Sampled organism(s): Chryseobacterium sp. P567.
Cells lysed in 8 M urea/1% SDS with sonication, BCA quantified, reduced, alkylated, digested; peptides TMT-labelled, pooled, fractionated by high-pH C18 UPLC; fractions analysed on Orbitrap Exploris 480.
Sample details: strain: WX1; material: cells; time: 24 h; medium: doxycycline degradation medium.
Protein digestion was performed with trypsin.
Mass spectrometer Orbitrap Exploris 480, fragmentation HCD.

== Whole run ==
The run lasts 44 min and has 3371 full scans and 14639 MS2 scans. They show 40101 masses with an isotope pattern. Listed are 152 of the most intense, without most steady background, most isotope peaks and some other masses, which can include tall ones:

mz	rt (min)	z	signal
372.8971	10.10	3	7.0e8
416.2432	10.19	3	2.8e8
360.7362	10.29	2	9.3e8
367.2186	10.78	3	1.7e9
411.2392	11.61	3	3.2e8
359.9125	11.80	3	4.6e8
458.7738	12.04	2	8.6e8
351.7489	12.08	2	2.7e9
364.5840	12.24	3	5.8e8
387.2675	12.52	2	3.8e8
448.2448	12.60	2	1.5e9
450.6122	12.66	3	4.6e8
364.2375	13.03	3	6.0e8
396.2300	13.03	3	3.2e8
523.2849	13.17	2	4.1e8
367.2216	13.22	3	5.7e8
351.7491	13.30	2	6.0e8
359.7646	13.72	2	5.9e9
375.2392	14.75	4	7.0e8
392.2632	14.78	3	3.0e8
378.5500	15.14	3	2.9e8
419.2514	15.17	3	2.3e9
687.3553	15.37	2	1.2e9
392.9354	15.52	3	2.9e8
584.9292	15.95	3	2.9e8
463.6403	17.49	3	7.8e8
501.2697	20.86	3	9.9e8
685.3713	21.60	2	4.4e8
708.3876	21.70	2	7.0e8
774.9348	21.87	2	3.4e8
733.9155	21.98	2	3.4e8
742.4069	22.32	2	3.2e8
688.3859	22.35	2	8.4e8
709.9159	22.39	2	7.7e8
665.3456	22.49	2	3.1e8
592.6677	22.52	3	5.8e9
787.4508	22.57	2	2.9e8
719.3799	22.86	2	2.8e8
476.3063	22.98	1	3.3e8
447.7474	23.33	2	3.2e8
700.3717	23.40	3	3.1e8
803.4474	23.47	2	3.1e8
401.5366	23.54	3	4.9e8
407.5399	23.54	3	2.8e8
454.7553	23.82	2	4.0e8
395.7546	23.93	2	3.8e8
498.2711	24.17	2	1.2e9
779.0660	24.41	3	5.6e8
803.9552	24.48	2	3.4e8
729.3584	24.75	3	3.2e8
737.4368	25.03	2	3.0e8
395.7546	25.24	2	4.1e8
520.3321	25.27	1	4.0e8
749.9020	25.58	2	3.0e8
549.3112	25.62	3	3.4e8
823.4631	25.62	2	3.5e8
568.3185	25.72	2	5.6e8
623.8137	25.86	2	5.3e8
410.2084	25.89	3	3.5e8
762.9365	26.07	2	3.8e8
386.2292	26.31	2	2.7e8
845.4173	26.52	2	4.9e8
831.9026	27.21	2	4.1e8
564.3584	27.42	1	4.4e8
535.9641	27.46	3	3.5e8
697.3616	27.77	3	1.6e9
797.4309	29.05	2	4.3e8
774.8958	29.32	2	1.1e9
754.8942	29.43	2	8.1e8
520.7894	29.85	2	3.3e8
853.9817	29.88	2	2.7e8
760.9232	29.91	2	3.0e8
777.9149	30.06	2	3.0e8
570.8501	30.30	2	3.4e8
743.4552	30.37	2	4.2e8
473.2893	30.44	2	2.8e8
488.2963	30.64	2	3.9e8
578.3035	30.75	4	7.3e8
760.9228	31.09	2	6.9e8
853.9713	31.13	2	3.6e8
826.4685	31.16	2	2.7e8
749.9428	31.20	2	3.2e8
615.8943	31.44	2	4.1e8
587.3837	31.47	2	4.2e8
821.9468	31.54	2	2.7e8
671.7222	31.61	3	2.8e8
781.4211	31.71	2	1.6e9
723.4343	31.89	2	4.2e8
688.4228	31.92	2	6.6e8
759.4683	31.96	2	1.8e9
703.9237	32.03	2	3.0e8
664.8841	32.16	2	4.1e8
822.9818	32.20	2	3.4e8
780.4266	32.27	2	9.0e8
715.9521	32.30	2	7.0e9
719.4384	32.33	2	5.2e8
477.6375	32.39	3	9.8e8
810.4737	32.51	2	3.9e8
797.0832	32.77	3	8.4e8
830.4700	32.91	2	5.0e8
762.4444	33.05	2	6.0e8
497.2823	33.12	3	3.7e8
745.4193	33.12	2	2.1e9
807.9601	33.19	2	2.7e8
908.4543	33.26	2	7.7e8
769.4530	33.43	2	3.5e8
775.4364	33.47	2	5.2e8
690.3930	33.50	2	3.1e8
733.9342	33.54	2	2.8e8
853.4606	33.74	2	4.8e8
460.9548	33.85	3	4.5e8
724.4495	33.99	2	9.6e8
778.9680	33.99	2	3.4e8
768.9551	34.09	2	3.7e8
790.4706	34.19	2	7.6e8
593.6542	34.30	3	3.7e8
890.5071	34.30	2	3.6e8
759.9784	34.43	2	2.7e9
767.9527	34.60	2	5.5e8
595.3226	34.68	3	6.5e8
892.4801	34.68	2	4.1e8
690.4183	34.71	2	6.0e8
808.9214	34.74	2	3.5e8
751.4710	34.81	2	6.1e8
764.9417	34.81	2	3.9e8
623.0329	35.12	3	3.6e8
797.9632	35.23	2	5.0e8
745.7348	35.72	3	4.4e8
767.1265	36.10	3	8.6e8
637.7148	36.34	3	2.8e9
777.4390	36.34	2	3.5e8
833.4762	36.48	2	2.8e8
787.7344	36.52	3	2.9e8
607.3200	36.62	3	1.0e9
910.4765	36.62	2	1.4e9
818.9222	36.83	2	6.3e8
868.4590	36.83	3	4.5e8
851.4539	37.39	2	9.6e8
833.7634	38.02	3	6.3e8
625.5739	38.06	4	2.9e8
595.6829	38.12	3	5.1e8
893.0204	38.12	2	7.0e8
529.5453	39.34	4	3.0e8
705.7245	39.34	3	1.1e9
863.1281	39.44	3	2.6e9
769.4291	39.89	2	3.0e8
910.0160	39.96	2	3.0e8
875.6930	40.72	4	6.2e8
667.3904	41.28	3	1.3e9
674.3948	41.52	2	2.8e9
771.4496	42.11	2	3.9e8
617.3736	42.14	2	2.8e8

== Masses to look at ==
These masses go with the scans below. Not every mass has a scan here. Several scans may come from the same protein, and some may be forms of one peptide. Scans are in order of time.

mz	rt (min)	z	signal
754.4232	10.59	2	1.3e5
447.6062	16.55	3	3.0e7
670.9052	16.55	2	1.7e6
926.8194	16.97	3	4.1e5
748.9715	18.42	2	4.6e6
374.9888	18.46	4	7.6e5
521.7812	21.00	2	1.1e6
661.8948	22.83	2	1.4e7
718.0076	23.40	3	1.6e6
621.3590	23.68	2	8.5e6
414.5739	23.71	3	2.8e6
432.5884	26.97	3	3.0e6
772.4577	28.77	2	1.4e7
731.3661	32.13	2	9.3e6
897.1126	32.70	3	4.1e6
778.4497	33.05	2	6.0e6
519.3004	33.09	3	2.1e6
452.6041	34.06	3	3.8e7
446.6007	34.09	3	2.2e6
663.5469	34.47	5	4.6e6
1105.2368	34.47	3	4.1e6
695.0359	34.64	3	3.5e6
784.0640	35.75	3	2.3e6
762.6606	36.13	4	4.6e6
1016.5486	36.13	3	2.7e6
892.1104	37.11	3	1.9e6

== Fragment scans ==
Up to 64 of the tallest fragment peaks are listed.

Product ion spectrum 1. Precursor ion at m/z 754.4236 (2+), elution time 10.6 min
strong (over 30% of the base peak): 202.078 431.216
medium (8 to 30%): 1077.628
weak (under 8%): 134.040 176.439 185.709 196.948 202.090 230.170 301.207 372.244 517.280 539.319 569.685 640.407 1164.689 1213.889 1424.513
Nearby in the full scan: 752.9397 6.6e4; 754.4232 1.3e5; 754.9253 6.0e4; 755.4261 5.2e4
Sequences that fit: none found

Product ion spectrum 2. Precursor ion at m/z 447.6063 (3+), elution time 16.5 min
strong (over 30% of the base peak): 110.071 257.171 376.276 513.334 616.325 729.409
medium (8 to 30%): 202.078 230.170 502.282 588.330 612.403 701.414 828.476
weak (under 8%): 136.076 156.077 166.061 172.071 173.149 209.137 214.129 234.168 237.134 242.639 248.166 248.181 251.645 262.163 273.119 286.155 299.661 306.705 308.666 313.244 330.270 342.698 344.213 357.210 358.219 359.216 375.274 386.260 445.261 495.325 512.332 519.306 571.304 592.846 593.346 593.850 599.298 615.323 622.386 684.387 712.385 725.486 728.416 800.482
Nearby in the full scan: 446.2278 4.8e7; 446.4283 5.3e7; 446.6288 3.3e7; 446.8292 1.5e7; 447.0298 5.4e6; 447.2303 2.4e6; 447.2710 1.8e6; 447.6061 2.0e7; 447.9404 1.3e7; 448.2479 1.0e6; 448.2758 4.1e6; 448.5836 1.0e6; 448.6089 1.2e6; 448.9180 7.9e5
Sequences that fit:
* [+229.1629]-NTGNIVHK[+229.1629] (0.99)
Annotation: Imm-H 110.07, int(GN) 172.07, tag ion 230.17, int(VH) 237.13, y(2) 2+ 257.17, int(TGN) 273.12, y(3) 2+ 306.71, b(1) 344.21, y(1) 376.28, b(2) 445.26, y(2)-H2O 495.33, b(3) 502.28, y(2) 513.33, a(4) 588.33, b(4)-NH3 599.30, y(3) 612.40, b(4) 616.33, a(5) 701.41, b(5)-NH3 712.39, y(4) 725.49, b(5) 729.41, a(6) 800.48, b(6) 828.48

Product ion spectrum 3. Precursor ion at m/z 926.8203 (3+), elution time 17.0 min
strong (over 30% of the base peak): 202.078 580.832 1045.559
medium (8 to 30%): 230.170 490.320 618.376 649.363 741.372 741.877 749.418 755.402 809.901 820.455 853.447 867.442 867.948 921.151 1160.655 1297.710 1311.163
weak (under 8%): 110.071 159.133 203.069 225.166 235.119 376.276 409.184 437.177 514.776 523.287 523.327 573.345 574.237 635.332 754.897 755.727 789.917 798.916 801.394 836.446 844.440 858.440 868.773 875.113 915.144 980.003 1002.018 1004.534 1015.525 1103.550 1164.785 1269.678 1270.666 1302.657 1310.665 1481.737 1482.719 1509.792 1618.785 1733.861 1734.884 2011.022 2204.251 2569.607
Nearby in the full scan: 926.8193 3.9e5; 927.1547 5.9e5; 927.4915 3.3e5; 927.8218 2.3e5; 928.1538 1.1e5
Sequences that fit:
* [+229.1629]-TIEK[+229.1629]DN[+0.9840]HPDSHPQAMQNK[+229.1629] (0.99)
Annotation: Imm-H 110.07, tag ion 230.17, int(HP) 235.12, y(1) 376.28, int(HPDS) 437.18, y(2) 490.32, y(7)-NH3 2+ 514.78, y(7) 2+ 523.29, b(3) 573.35, b(6) 2+ 580.83, y(3) 618.38, y(9) 2+ 635.33, b(7) 2+ 649.36, y(11) 2+ 741.37, y(11) 2+ iso1 741.88, y(4) 749.42, b(9) 2+ 755.40, b(10)-H2O 2+ 789.92, b(10) 2+ 798.92, y(12)-NH3 2+ 801.39, y(12) 2+ 809.90, y(5) 820.46, b(11)-H2O 2+ 858.44, b(11) 2+ 867.44, b(11) 2+ iso1 867.95, prec-NH3 3+ 921.15, b(13) 2+ 980.00, b(14) 2+ 1015.53, y(7) 1045.56, y(15) 2+ 1103.55, b(6) 1160.66, b(7) 1297.71, y(11) 1481.74, b(9) 1509.79, y(12) 1618.79

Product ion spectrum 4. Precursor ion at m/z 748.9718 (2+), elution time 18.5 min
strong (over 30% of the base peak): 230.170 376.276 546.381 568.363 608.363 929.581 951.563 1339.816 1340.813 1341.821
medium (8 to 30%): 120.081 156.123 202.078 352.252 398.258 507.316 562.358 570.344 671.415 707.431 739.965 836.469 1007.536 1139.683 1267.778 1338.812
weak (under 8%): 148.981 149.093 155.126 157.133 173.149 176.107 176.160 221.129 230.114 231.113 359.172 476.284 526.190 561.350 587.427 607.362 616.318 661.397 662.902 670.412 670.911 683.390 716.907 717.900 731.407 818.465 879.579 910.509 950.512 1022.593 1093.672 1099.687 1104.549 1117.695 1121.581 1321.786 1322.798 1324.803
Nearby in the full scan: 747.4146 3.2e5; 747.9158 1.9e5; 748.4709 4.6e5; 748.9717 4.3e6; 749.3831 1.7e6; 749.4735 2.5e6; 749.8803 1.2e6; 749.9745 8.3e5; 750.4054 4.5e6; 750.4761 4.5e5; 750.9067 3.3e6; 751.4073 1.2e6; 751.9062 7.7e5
Sequences that fit:
* [+229.1629]-K[+229.1629]VQDAVK[+229.1629] with a sodium ion in place of a proton (+21.982 Da); the site is not settled (0.90)
Annotation: tag ion 230.17, y(1) 376.28, b(4) 2+ 476.28, y(3) 546.38, b(1) 587.43, y(4) 683.39, prec-H2O 2+ 739.97, y(6) 910.51, b(4) 951.56, b(5) 1022.59

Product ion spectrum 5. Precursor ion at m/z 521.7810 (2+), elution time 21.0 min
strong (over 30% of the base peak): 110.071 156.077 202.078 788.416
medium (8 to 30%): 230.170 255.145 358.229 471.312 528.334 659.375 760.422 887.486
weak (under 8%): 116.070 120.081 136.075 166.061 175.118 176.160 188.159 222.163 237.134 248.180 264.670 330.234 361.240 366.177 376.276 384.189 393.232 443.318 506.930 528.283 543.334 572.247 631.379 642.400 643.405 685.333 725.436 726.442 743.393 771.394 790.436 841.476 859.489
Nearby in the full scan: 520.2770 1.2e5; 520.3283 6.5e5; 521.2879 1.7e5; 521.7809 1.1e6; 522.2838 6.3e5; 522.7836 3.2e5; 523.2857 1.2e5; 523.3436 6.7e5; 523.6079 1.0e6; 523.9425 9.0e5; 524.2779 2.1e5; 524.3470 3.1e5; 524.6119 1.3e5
Sequences that fit:
* [+229.1629]-QIGMEVH (0.99)
Annotation: Imm-H 110.07, y(1) 156.08, tag ion 230.17, y(2)-H2O 237.13, y(2) 255.15, a(1) 330.23, b(1) 358.23, y(3)-H2O 366.18, y(3) 384.19, a(2) 443.32, b(2) 471.31, b(3) 528.33, y(5) 572.25, a(4) 631.38, b(4) 659.38, y(6) 685.33, a(5) 760.42, b(5)-NH3 771.39, b(5) 788.42, a(6) 859.49, b(6) 887.49

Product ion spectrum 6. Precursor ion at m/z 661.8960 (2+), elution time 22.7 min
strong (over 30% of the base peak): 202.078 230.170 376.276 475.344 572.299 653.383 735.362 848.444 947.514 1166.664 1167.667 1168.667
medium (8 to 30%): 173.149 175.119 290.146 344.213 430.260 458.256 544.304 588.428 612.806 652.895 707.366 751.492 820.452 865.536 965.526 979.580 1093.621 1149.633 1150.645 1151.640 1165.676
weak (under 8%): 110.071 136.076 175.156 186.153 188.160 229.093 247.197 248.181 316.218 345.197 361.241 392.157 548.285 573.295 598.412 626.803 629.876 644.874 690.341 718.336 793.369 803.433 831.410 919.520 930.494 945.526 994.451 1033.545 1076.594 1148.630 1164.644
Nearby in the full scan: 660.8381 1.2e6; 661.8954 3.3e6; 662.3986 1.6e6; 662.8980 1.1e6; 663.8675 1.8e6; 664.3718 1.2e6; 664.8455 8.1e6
Sequences that fit:
* [+229.1629]-NNNYIVK[+229.1629] (0.99)
Annotation: Imm-Y 136.08, int(NN) 229.09, tag ion 230.17, a(1) 316.22, b(1) 344.21, y(1) 376.28, int(NNY) 392.16, a(2) 430.26, b(2) 458.26, y(2) 475.34, a(3) 544.30, b(3) 572.30, y(3) 588.43, prec-H2O 2+ 652.90, prec-NH3 2+ 653.38, a(4) 707.37, b(4)-NH3 718.34, b(4) 735.36, y(4) 751.49, a(5) 820.45, b(5) 848.44, y(5) 865.54, a(6) 919.52, b(6)-NH3 930.49, b(6) 947.51, y(6) 979.58

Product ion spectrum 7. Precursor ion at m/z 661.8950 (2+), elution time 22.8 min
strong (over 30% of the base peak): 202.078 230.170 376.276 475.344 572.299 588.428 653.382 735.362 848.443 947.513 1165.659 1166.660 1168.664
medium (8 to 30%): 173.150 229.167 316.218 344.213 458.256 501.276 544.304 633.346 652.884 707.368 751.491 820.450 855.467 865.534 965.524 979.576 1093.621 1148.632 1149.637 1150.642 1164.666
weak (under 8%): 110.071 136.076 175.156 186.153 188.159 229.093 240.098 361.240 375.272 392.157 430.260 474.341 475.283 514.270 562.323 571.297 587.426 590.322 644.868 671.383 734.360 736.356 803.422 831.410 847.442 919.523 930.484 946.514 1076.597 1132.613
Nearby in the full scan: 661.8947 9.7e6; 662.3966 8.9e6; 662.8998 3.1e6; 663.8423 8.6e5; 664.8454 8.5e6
The same precursor as scan 6 and at about the same time. Shared peaks include scan 6's b(5), b(6), y(1), y(2), y(3), y(4), y(5) and y(6).
Sequences that fit:
* [+229.1629]-NNNYIVK[+229.1629] (0.99)
Annotation: Imm-Y 136.08, int(NN) 229.09, tag ion 230.17, a(1) 316.22, b(1) 344.21, y(1) 376.28, int(NNY) 392.16, a(2) 430.26, b(2) 458.26, y(2) 475.34, a(3) 544.30, b(3) 572.30, y(3) 588.43, prec-H2O 2+ 652.88, prec-NH3 2+ 653.38, a(4) 707.37, b(4) 735.36, y(4) 751.49, a(5) 820.45, b(5) 848.44, y(5) 865.53, a(6) 919.52, b(6)-NH3 930.48, b(6) 947.51, y(6) 979.58

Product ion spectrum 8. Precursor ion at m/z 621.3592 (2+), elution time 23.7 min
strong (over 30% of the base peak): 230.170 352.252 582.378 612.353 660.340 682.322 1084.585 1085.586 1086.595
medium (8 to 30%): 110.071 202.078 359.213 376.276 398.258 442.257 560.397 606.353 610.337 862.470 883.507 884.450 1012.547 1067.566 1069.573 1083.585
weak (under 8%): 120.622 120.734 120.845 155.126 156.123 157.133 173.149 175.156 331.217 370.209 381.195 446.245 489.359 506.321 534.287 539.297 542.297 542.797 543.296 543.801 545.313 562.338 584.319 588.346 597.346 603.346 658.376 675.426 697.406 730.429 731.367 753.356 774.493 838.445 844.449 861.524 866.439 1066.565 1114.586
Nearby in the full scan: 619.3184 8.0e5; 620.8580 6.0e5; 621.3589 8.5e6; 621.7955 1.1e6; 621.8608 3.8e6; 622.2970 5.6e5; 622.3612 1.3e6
Sequences that fit:
* [+229.1629]-ESVDALK[+229.1629] with a sodium ion in place of a proton (+21.982 Da) (unlocalised) (0.90)
Annotation: tag ion 230.17, a(1) 331.22, b(1) 359.21, y(1) 376.28, y(6) 2+ 442.26, b(2) 446.25, y(2) 489.36, b(3) 545.31, y(3) 560.40, prec-H2O 2+ 612.35, b(4) 682.32, y(4) 697.41, b(5) 753.36, a(6) 838.45, b(6) 866.44, y(6) 883.51

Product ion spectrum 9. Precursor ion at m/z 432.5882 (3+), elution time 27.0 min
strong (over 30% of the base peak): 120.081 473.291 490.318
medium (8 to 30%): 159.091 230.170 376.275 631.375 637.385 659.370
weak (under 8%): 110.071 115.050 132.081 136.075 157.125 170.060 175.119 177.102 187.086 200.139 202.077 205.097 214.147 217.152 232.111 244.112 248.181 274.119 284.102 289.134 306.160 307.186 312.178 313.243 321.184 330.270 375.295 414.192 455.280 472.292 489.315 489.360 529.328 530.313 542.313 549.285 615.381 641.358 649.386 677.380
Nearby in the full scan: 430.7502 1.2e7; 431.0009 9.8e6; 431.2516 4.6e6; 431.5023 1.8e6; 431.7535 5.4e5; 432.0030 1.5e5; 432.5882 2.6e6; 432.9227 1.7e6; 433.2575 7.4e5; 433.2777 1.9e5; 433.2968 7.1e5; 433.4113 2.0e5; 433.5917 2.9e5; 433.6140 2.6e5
Sequences that fit:
* K[+229.1629]DWFGGK[+229.1629] (0.80)
* something else (0.20)
Annotation: int(GG) 115.05, Imm-F 120.08, Imm-W 159.09, int(FG-CO) 177.10, int(FG) 205.10, y(2) 2+ 217.15, tag ion 230.17, b(3)-H2O 2+ 321.18, a(1) 330.27, y(1) 376.28, b(2)-H2O 455.28, b(2) 473.29, y(3) 490.32, a(3) 631.38, y(4) 637.39, b(3)-H2O 641.36, b(3) 659.37

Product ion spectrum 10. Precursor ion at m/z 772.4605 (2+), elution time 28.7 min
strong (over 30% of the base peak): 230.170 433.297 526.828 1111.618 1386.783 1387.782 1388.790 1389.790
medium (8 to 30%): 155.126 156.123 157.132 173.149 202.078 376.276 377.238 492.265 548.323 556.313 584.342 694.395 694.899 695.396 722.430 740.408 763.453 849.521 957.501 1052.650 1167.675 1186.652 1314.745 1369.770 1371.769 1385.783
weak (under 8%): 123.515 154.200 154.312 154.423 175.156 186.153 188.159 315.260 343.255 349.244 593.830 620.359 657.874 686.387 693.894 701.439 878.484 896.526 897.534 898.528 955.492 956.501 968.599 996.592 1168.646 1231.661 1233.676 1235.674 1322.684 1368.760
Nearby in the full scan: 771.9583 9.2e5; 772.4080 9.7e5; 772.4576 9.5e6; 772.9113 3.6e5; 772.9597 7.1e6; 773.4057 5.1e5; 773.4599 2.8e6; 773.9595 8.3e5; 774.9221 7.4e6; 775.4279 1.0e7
Sequences that fit:
* [+229.1629]-FDK[+229.1629]FDGK[+229.1629] (0.90)
Annotation: tag ion 230.17, a(1) 349.24, y(1) 376.28, b(1) 377.24, y(2) 433.30, b(2) 492.27, y(5) 2+ 526.83, y(3) 548.32, b(5) 2+ 556.31, y(6) 2+ 584.34, int(DK[+229.1629]F) 620.36, y(4) 695.40, prec-H2O 2+ 763.45, b(3) 849.52, a(4) 968.60, b(4) 996.59, y(5) 1052.65, b(5) 1111.62, y(6) 1167.68, b(6) 1168.65

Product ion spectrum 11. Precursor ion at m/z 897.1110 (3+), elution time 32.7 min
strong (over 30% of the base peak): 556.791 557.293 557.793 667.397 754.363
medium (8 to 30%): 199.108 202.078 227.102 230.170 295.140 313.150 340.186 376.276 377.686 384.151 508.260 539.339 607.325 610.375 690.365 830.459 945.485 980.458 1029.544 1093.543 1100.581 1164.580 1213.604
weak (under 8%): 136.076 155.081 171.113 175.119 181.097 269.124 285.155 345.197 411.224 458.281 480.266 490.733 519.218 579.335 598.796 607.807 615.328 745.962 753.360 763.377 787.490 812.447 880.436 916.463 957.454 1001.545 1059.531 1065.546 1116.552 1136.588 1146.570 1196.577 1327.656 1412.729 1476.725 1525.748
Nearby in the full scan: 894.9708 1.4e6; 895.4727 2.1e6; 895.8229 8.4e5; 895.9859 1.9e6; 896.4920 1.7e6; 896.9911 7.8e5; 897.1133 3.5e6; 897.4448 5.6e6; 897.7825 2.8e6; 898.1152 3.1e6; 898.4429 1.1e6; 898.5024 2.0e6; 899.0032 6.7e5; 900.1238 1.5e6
Sequences that fit:
* [+229.1629]-DYVM[+15.9949]PELAPTNPGNDYGAYK[+229.1629] (0.99)
Annotation: Imm-Y 136.08, int(PG) 155.08, int(PT-CO) 171.11, int(PT-H2O) 181.10, int(PT) 199.11, int(PE) 227.10, tag ion 230.17, int(NPG) 269.12, int(PTN-H2O) 295.14, int(PTN) 313.15, int(PEL) 340.19, b(1) 345.20, y(1) 376.28, int(PGND) 384.15, int(PELA) 411.22, a(2) 480.27, b(2) 508.26, y(2) 539.34, a(3) 579.34, y(9)-NH3 2+ 598.80, b(3) 607.33, y(3) 610.38, y(4) 667.40, b(4)-CH4SO 690.37, b(4) 754.36, y(12) 2+ 763.38, y(5) 830.46, b(6)-CH4SO 916.46, y(6) 945.49, b(6) 980.46, b(7)-CH4SO 1029.54, y(7) 1059.53, a(7) 1065.55, b(7) 1093.54, b(8)-CH4SO 1100.58, y(8) 1116.55, a(8) 1136.59, b(8)-H2O 1146.57, b(8) 1164.58, y(9)-NH3 1196.58, y(9) 1213.60, y(10) 1327.66, b(11)-CH4SO 1412.73, b(11) 1476.73, y(12) 1525.75

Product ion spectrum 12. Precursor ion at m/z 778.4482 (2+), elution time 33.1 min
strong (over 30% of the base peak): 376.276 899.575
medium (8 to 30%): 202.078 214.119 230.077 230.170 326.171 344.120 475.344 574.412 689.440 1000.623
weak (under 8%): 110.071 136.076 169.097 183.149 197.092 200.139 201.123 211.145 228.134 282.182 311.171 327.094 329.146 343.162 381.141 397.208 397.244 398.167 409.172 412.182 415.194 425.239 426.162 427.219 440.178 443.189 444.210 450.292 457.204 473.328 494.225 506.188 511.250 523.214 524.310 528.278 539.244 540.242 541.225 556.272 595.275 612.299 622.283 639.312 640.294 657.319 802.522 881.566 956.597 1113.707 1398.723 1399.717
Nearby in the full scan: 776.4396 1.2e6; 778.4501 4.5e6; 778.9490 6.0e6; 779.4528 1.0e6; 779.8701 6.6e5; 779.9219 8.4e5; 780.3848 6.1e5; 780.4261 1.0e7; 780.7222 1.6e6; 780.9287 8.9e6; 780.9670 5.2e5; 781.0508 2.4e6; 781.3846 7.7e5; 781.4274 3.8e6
Sequences that fit:
* VNDNLTPLDVVK[+229.1629] (0.99)
Annotation: int(PL-CO) 183.15, b(2)-NH3 197.09, int(NL-CO) 200.14, int(PL) 211.15, b(2) 214.12, int(NL) 228.13, int(ND) 230.08, tag ion 230.17, int(PLD) 326.17, b(3) 329.15, int(DNL) 343.16, int(NDN) 344.12, y(1) 376.28, a(4) 415.19, int(PLDV) 425.24, b(4)-NH3 426.16, int(TPLD) 427.22, b(4) 443.19, int(DNLT) 444.21, y(6) 2+ 450.29, int(NDNL) 457.20, y(2) 475.34, int(PLDVV) 524.31, a(5) 528.28, b(5)-NH3 539.24, b(5) 556.27, y(3) 574.41, b(6)-H2O 639.31, b(6)-NH3 640.29, b(6) 657.32, y(4) 689.44, y(5) 802.52, y(6)-H2O 881.57, y(6) 899.58, y(7) 1000.62, y(8) 1113.71

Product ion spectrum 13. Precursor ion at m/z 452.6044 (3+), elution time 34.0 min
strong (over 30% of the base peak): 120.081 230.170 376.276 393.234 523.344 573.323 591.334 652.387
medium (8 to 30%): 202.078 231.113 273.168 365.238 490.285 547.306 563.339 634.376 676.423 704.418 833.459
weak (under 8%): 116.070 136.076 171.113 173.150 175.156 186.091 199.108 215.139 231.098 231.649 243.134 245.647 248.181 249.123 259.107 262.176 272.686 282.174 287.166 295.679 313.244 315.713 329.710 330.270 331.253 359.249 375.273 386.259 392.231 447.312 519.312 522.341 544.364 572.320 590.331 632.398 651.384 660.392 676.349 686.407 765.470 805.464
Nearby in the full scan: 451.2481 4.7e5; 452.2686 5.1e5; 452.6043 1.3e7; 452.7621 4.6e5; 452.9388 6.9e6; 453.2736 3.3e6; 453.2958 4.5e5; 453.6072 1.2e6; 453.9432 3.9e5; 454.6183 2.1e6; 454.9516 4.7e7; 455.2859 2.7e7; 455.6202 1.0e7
Sequences that fit:
* [+229.1629]-YPTIEFK[+229.1629] (0.95)
Annotation: Imm-F 120.08, Imm-Y 136.08, int(PT-CO) 171.11, int(PT) 199.11, int(TI) 215.14, tag ion 230.17, int(IE) 243.13, y(2) 2+ 262.18, y(1)-NH3 359.25, a(1) 365.24, y(1) 376.28, b(1) 393.23, b(2) 490.29, y(2) 523.34, a(3) 563.34, b(3)-H2O 573.32, b(3) 591.33, y(3)-H2O 634.38, y(3) 652.39, a(4) 676.42, b(4)-H2O 686.41, b(4) 704.42, y(4) 765.47, a(5) 805.46, b(5) 833.46

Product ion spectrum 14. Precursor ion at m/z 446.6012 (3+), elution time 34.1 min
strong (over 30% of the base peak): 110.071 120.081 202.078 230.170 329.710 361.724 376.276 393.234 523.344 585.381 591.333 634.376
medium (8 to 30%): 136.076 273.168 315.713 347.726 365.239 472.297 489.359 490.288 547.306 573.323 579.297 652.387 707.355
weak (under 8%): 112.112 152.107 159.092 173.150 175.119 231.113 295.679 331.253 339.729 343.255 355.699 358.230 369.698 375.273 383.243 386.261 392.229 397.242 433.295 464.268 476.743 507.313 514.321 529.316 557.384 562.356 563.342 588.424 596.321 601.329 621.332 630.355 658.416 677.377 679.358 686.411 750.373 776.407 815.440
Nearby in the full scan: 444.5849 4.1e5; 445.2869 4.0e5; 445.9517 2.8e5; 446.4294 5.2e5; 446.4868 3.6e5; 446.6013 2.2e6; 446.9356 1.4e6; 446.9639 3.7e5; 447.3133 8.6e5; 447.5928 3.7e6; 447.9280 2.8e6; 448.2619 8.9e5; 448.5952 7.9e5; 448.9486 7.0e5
Compared with scan 13, this peptide measures about 18.01 Da lighter. Recurring here: scan 13's b(1), b(2), y(1), y(2) and y(3). Moved by the same mass: scan 13's b(3) to 573.32, b(4) to 686.41.
Sequences that fit:
* [+229.1629]-YPT[-18.0106]IEFK[+229.1629] (0.50)
* [+229.1629]-YPTIE[-18.0106]FK[+229.1629] (0.15)
* something else (0.35)
Annotation for the first candidate: Imm-F 120.08, Imm-Y 136.08, tag ion 230.17, a(1) 365.24, y(1) 376.28, y(4) 2+ 383.24, b(1) 393.23, b(2) 490.29, y(2) 523.34, b(3) 573.32, y(3)-H2O 634.38, y(3) 652.39, a(4) 658.42, b(4) 686.41

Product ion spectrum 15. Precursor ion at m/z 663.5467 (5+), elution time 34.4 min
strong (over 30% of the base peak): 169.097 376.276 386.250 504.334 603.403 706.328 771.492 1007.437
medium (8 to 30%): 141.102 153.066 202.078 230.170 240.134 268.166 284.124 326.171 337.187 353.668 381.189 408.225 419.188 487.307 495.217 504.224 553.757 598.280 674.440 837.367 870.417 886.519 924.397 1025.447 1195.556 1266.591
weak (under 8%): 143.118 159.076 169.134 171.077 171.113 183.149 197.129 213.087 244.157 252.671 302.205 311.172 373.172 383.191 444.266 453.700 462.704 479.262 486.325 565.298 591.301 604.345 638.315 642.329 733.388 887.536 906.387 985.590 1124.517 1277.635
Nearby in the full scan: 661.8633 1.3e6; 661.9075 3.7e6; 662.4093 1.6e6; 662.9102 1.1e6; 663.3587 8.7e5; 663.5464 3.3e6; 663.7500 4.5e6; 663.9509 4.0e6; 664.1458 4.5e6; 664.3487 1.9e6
Sequences that fit:
* [+229.1629]-DVM[+15.9949]DMSTVAAPAPAAPVETASAVDPAVQK[+229.1629] (0.99)
Annotation: int(AP-CO) 141.10, int(VA-CO) 143.12, int(AS) 159.08, int(AP) 169.10, int(PV-CO) 169.13, int(VA) 171.11, int(PV) 197.13, int(DP) 213.09, tag ion 230.17, int(AAP) 240.13, y(2)-NH3 2+ 244.16, y(2) 2+ 252.67, int(APV) 268.17, int(DPA) 284.12, y(3) 2+ 302.21, int(AAPA) 311.17, int(PVE) 326.17, int(APAP) 337.19, int(SAVD) 373.17, y(1) 376.28, int(AVDP) 383.19, y(5) 2+ 386.25, int(PAPAA) 408.23, b(2) 444.27, y(2)-H2O 486.33, y(2)-NH3 487.31, y(2) 504.33, int(PAAPVE) 565.30, b(3) 591.30, y(3) 603.40, b(4)-CH4SO 642.33, y(4) 674.44, b(4) 706.33, y(5) 771.49, b(5) 837.37, y(6) 886.52, b(6)-H2O 906.39, b(6) 924.40, y(7) 985.59, b(7)-H2O 1007.44, b(7) 1025.45, b(8) 1124.52, b(9) 1195.56, b(10) 1266.59

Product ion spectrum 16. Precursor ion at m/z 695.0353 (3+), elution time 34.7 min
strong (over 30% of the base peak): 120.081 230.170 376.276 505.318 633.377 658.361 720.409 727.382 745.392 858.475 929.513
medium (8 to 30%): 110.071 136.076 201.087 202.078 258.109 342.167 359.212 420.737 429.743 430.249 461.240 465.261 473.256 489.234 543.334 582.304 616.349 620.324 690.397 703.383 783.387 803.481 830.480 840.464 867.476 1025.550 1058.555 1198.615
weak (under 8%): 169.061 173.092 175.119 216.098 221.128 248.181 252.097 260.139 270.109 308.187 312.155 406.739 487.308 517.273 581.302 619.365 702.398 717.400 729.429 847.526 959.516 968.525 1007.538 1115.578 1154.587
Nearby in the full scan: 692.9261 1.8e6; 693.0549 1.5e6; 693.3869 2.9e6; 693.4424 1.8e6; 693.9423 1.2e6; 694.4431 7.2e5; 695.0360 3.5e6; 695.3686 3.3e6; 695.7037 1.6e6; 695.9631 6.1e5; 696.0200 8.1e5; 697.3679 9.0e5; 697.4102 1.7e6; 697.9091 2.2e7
Sequences that fit:
* [+229.1629]-EAIDSIAEGTFSQEK[+229.1629] (0.99)
Annotation: Imm-F 120.08, int(AE-CO) 173.09, int(AE) 201.09, int(SQ) 216.10, tag ion 230.17, int(QE) 258.11, y(3)-H2O 2+ 308.19, b(1) 359.21, y(1) 376.28, b(2) 430.25, y(2)-H2O 487.31, y(2) 505.32, b(3) 543.33, y(3)-NH3 616.35, y(3) 633.38, b(4) 658.36, y(4)-H2O 702.40, y(4)-NH3 703.38, a(5) 717.40, y(4) 720.41, b(5)-H2O 727.38, b(5) 745.39, a(6) 830.48, b(6)-H2O 840.46, b(6) 858.48, y(5) 867.48, b(7) 929.51, y(6) 968.53, y(7)-H2O 1007.54, y(7) 1025.55, b(8) 1058.56, b(9) 1115.58, y(8) 1154.59, b(10)-H2O 1198.62

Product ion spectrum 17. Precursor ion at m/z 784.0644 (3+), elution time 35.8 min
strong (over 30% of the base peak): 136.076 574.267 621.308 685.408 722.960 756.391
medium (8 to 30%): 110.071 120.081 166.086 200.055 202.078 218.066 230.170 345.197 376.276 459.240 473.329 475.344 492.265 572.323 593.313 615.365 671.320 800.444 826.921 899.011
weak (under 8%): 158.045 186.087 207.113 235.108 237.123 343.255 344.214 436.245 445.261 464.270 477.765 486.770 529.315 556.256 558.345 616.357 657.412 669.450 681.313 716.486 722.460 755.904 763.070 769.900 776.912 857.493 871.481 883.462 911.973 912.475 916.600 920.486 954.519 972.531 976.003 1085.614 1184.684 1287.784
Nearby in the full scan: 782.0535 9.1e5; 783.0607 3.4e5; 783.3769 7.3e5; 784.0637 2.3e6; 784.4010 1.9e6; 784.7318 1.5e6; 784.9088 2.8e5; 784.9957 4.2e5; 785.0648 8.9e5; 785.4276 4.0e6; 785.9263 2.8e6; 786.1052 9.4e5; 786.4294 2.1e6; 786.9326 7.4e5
Sequences that fit:
* [+229.1629]-GASIGANATIVC[+57.0215]GHNIGQYAF (0.99)
Annotation: Imm-H 110.07, Imm-F 120.08, Imm-Y 136.08, y(1) 166.09, tag ion 230.17, y(2) 237.12, b(3) 445.26, b(4) 558.35, b(5) 615.37, b(14) 2+ 769.90, b(7) 800.44, b(15) 2+ 826.92, b(8) 871.48, b(16) 2+ 883.46, b(17) 2+ 911.97, b(17) 2+ iso1 912.48, b(9)-H2O 954.52, b(9) 972.53, b(18) 2+ 976.00, b(10) 1085.61, b(11) 1184.68

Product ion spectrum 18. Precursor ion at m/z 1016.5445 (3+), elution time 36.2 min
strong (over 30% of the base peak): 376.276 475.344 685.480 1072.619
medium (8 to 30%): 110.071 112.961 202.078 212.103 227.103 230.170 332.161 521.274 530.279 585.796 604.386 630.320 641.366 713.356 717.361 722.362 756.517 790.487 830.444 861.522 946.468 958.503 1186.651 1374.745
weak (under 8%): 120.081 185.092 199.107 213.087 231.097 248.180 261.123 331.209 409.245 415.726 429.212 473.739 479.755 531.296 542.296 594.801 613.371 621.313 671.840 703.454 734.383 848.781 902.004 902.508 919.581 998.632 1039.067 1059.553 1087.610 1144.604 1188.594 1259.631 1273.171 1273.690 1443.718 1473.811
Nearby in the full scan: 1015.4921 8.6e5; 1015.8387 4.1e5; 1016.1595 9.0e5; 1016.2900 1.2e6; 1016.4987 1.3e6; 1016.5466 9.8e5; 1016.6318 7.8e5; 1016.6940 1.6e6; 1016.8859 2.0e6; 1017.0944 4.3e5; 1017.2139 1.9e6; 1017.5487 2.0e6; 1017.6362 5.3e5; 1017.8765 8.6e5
Sequences that fit:
* [+229.1629]-VSDADLQTQ[+0.9840]ATTIVTSNPNASVEVK[+229.1629] (0.99)
Annotation: tag ion 230.17, y(1) 376.28, y(2) 475.34, b(3) 531.30, y(3) 604.39, y(4) 703.45, b(5) 717.36, y(5) 790.49, b(6) 830.44, y(6) 861.52, b(7) 958.50, b(8) 1059.55, y(8) 1072.62, y(9) 1186.65, b(9) 1188.59, b(10) 1259.63, y(10) 1273.69, y(11) 1374.75, b(12)-H2O 1443.72, y(12) 1473.81

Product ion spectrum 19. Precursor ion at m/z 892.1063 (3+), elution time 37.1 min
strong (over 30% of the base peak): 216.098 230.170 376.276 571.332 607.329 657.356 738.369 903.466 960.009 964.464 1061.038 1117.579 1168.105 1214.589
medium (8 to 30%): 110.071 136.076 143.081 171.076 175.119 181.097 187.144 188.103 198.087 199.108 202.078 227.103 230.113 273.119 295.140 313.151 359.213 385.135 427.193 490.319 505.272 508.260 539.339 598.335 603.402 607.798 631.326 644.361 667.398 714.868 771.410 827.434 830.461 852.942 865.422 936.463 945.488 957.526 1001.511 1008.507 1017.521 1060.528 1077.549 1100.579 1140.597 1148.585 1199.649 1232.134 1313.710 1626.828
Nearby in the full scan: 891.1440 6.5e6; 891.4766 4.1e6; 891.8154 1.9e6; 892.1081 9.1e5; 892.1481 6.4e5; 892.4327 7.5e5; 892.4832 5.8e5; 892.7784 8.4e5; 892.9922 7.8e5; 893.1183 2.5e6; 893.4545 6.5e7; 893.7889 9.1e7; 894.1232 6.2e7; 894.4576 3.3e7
Relative to scan 11, this peptide measures about 15.01 Da lighter. Recurring here: scan 11's b(2), b(3), y(1), y(2), y(4), y(5) and y(6).
Sequences that fit:
* [+229.1629]-DYVMPELAPTNPGN[+0.9840]DYGAYK[+229.1629] (0.98)
Annotation: Imm-Y 136.08, tag ion 230.17, int(PTN-H2O) 295.14, int(PTN) 313.15, y(1) 376.28, int(PGN[+0.9840]D) 385.14, b(2) 508.26, y(2) 539.34, b(3) 607.33, y(9) 2+ 607.80, y(4) 667.40, b(4) 738.37, y(5) 830.46, y(6) 945.49, b(6) 964.46, b(7) 1077.55, b(8) 1148.59, y(9) 1214.59

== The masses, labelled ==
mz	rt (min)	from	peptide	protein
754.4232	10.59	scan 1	not assigned	-
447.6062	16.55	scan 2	[+229.1629]-NTGNIVHK[+229.1629]	TonB-dependent siderophore receptor (A0A411DSC4)
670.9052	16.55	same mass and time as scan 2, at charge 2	[+229.1629]-NTGNIVHK[+229.1629]	TonB-dependent siderophore receptor (A0A411DSC4)
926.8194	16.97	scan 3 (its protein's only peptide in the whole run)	[+229.1629]-TIEK[+229.1629]DN[+0.9840]HPDSHPQAMQNK[+229.1629]	AAA family ATPase (A0A411DPN1) (rests on one peptide)
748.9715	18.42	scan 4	[+229.1629]-K[+229.1629]VQDAVK[+229.1629] with a sodium ion in place of a proton (+21.982 Da) (unlocalised)	BON domain-containing protein (A0A411DJK4)
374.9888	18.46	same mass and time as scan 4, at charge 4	[+229.1629]-K[+229.1629]VQDAVK[+229.1629] and a sodium ion in place of a proton (+21.982 Da), position not fixed by the fragments	BON domain-containing protein (A0A411DJK4)
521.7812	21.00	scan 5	[+229.1629]-QIGMEVH	U32 family peptidase (A0A411DNL8)
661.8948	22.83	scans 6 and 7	[+229.1629]-NNNYIVK[+229.1629]	Polyisoprenoid-binding protein (A0A411DKB9)
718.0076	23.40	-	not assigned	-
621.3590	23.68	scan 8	[+229.1629]-ESVDALK[+229.1629] + a sodium ion in place of a proton (+21.982 Da) (site open)	BON domain-containing protein (A0A411DJK4)
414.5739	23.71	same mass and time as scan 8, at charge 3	[+229.1629]-ESVDALK[+229.1629] with a sodium ion in place of a proton (+21.982 Da); the site is not settled	BON domain-containing protein (A0A411DJK4)
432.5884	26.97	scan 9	K[+229.1629]DWFGGK[+229.1629] (uncertain)	TonB-dependent siderophore receptor (A0A411DSC4), if the peptide is right
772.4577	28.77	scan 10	[+229.1629]-FDK[+229.1629]FDGK[+229.1629]	Polyisoprenoid-binding protein (A0A411DKB9)
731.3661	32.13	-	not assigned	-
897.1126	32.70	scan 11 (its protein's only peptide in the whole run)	[+229.1629]-DYVM[+15.9949]PELAPTNPGNDYGAYK[+229.1629]	Gfo/Idh/MocA family oxidoreductase (A0AAD0YW37) (rests on one peptide)
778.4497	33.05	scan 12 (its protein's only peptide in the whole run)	VNDNLTPLDVVK[+229.1629]	glmM (rests on one peptide)
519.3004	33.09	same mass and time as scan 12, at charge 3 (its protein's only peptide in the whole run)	VNDNLTPLDVVK[+229.1629]	glmM (rests on one peptide)
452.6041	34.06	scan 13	[+229.1629]-YPTIEFK[+229.1629]	Polyisoprenoid-binding protein (A0A411DKB9)
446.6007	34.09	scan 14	[+229.1629]-YPT[-18.0106]IEFK[+229.1629] (uncertain)	Polyisoprenoid-binding protein (A0A411DKB9), if the peptide is right
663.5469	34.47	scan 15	[+229.1629]-DVM[+15.9949]DMSTVAAPAPAAPVETASAVDPAVQK[+229.1629]	BON domain-containing protein (A0A411DJK4)
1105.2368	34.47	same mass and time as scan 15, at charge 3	[+229.1629]-DVM[+15.9949]DMSTVAAPAPAAPVETASAVDPAVQK[+229.1629]	BON domain-containing protein (A0A411DJK4)
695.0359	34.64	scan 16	[+229.1629]-EAIDSIAEGTFSQEK[+229.1629]	U32 family peptidase (A0A411DNL8)
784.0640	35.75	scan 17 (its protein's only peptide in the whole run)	[+229.1629]-GASIGANATIVC[+57.0215]GHNIGQYAF	N-acetyltransferase (A0A411DJQ1) (rests on one peptide)
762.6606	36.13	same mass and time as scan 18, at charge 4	[+229.1629]-VSDADLQTQ[+0.9840]ATTIVTSNPNASVEVK[+229.1629]	BON domain-containing protein (A0A411DJK4)
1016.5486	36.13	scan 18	[+229.1629]-VSDADLQTQ[+0.9840]ATTIVTSNPNASVEVK[+229.1629]	BON domain-containing protein (A0A411DJK4)
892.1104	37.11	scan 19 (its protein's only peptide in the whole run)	[+229.1629]-DYVMPELAPTNPGN[+0.9840]DYGAYK[+229.1629]	Gfo/Idh/MocA family oxidoreductase (A0AAD0YW37) (rests on one peptide)

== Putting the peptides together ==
- Scans 4, 8, 15 and 18: 4 peptides of BON domain-containing protein (EU348_04810, A0A411DJK4, Chryseobacterium indologenes). These scans cover residues 25-49, 80-115 and 145-151 of its 162 residues.
- Scans 5 and 16: 2 peptides of U32 family peptidase (EU348_12480, A0A411DNL8, Chryseobacterium indologenes). These scans cover residues 110-116 and 274-288 of its 414 residues.
- Scans 6, 7, 10 and 13: 3 peptides of Polyisoprenoid-binding protein (EU348_06245, A0A411DKB9, Chryseobacterium indologenes). These scans cover residues 48-54, 98-104 and 113-119 of its 189 residues. Scan 14 may belong here too.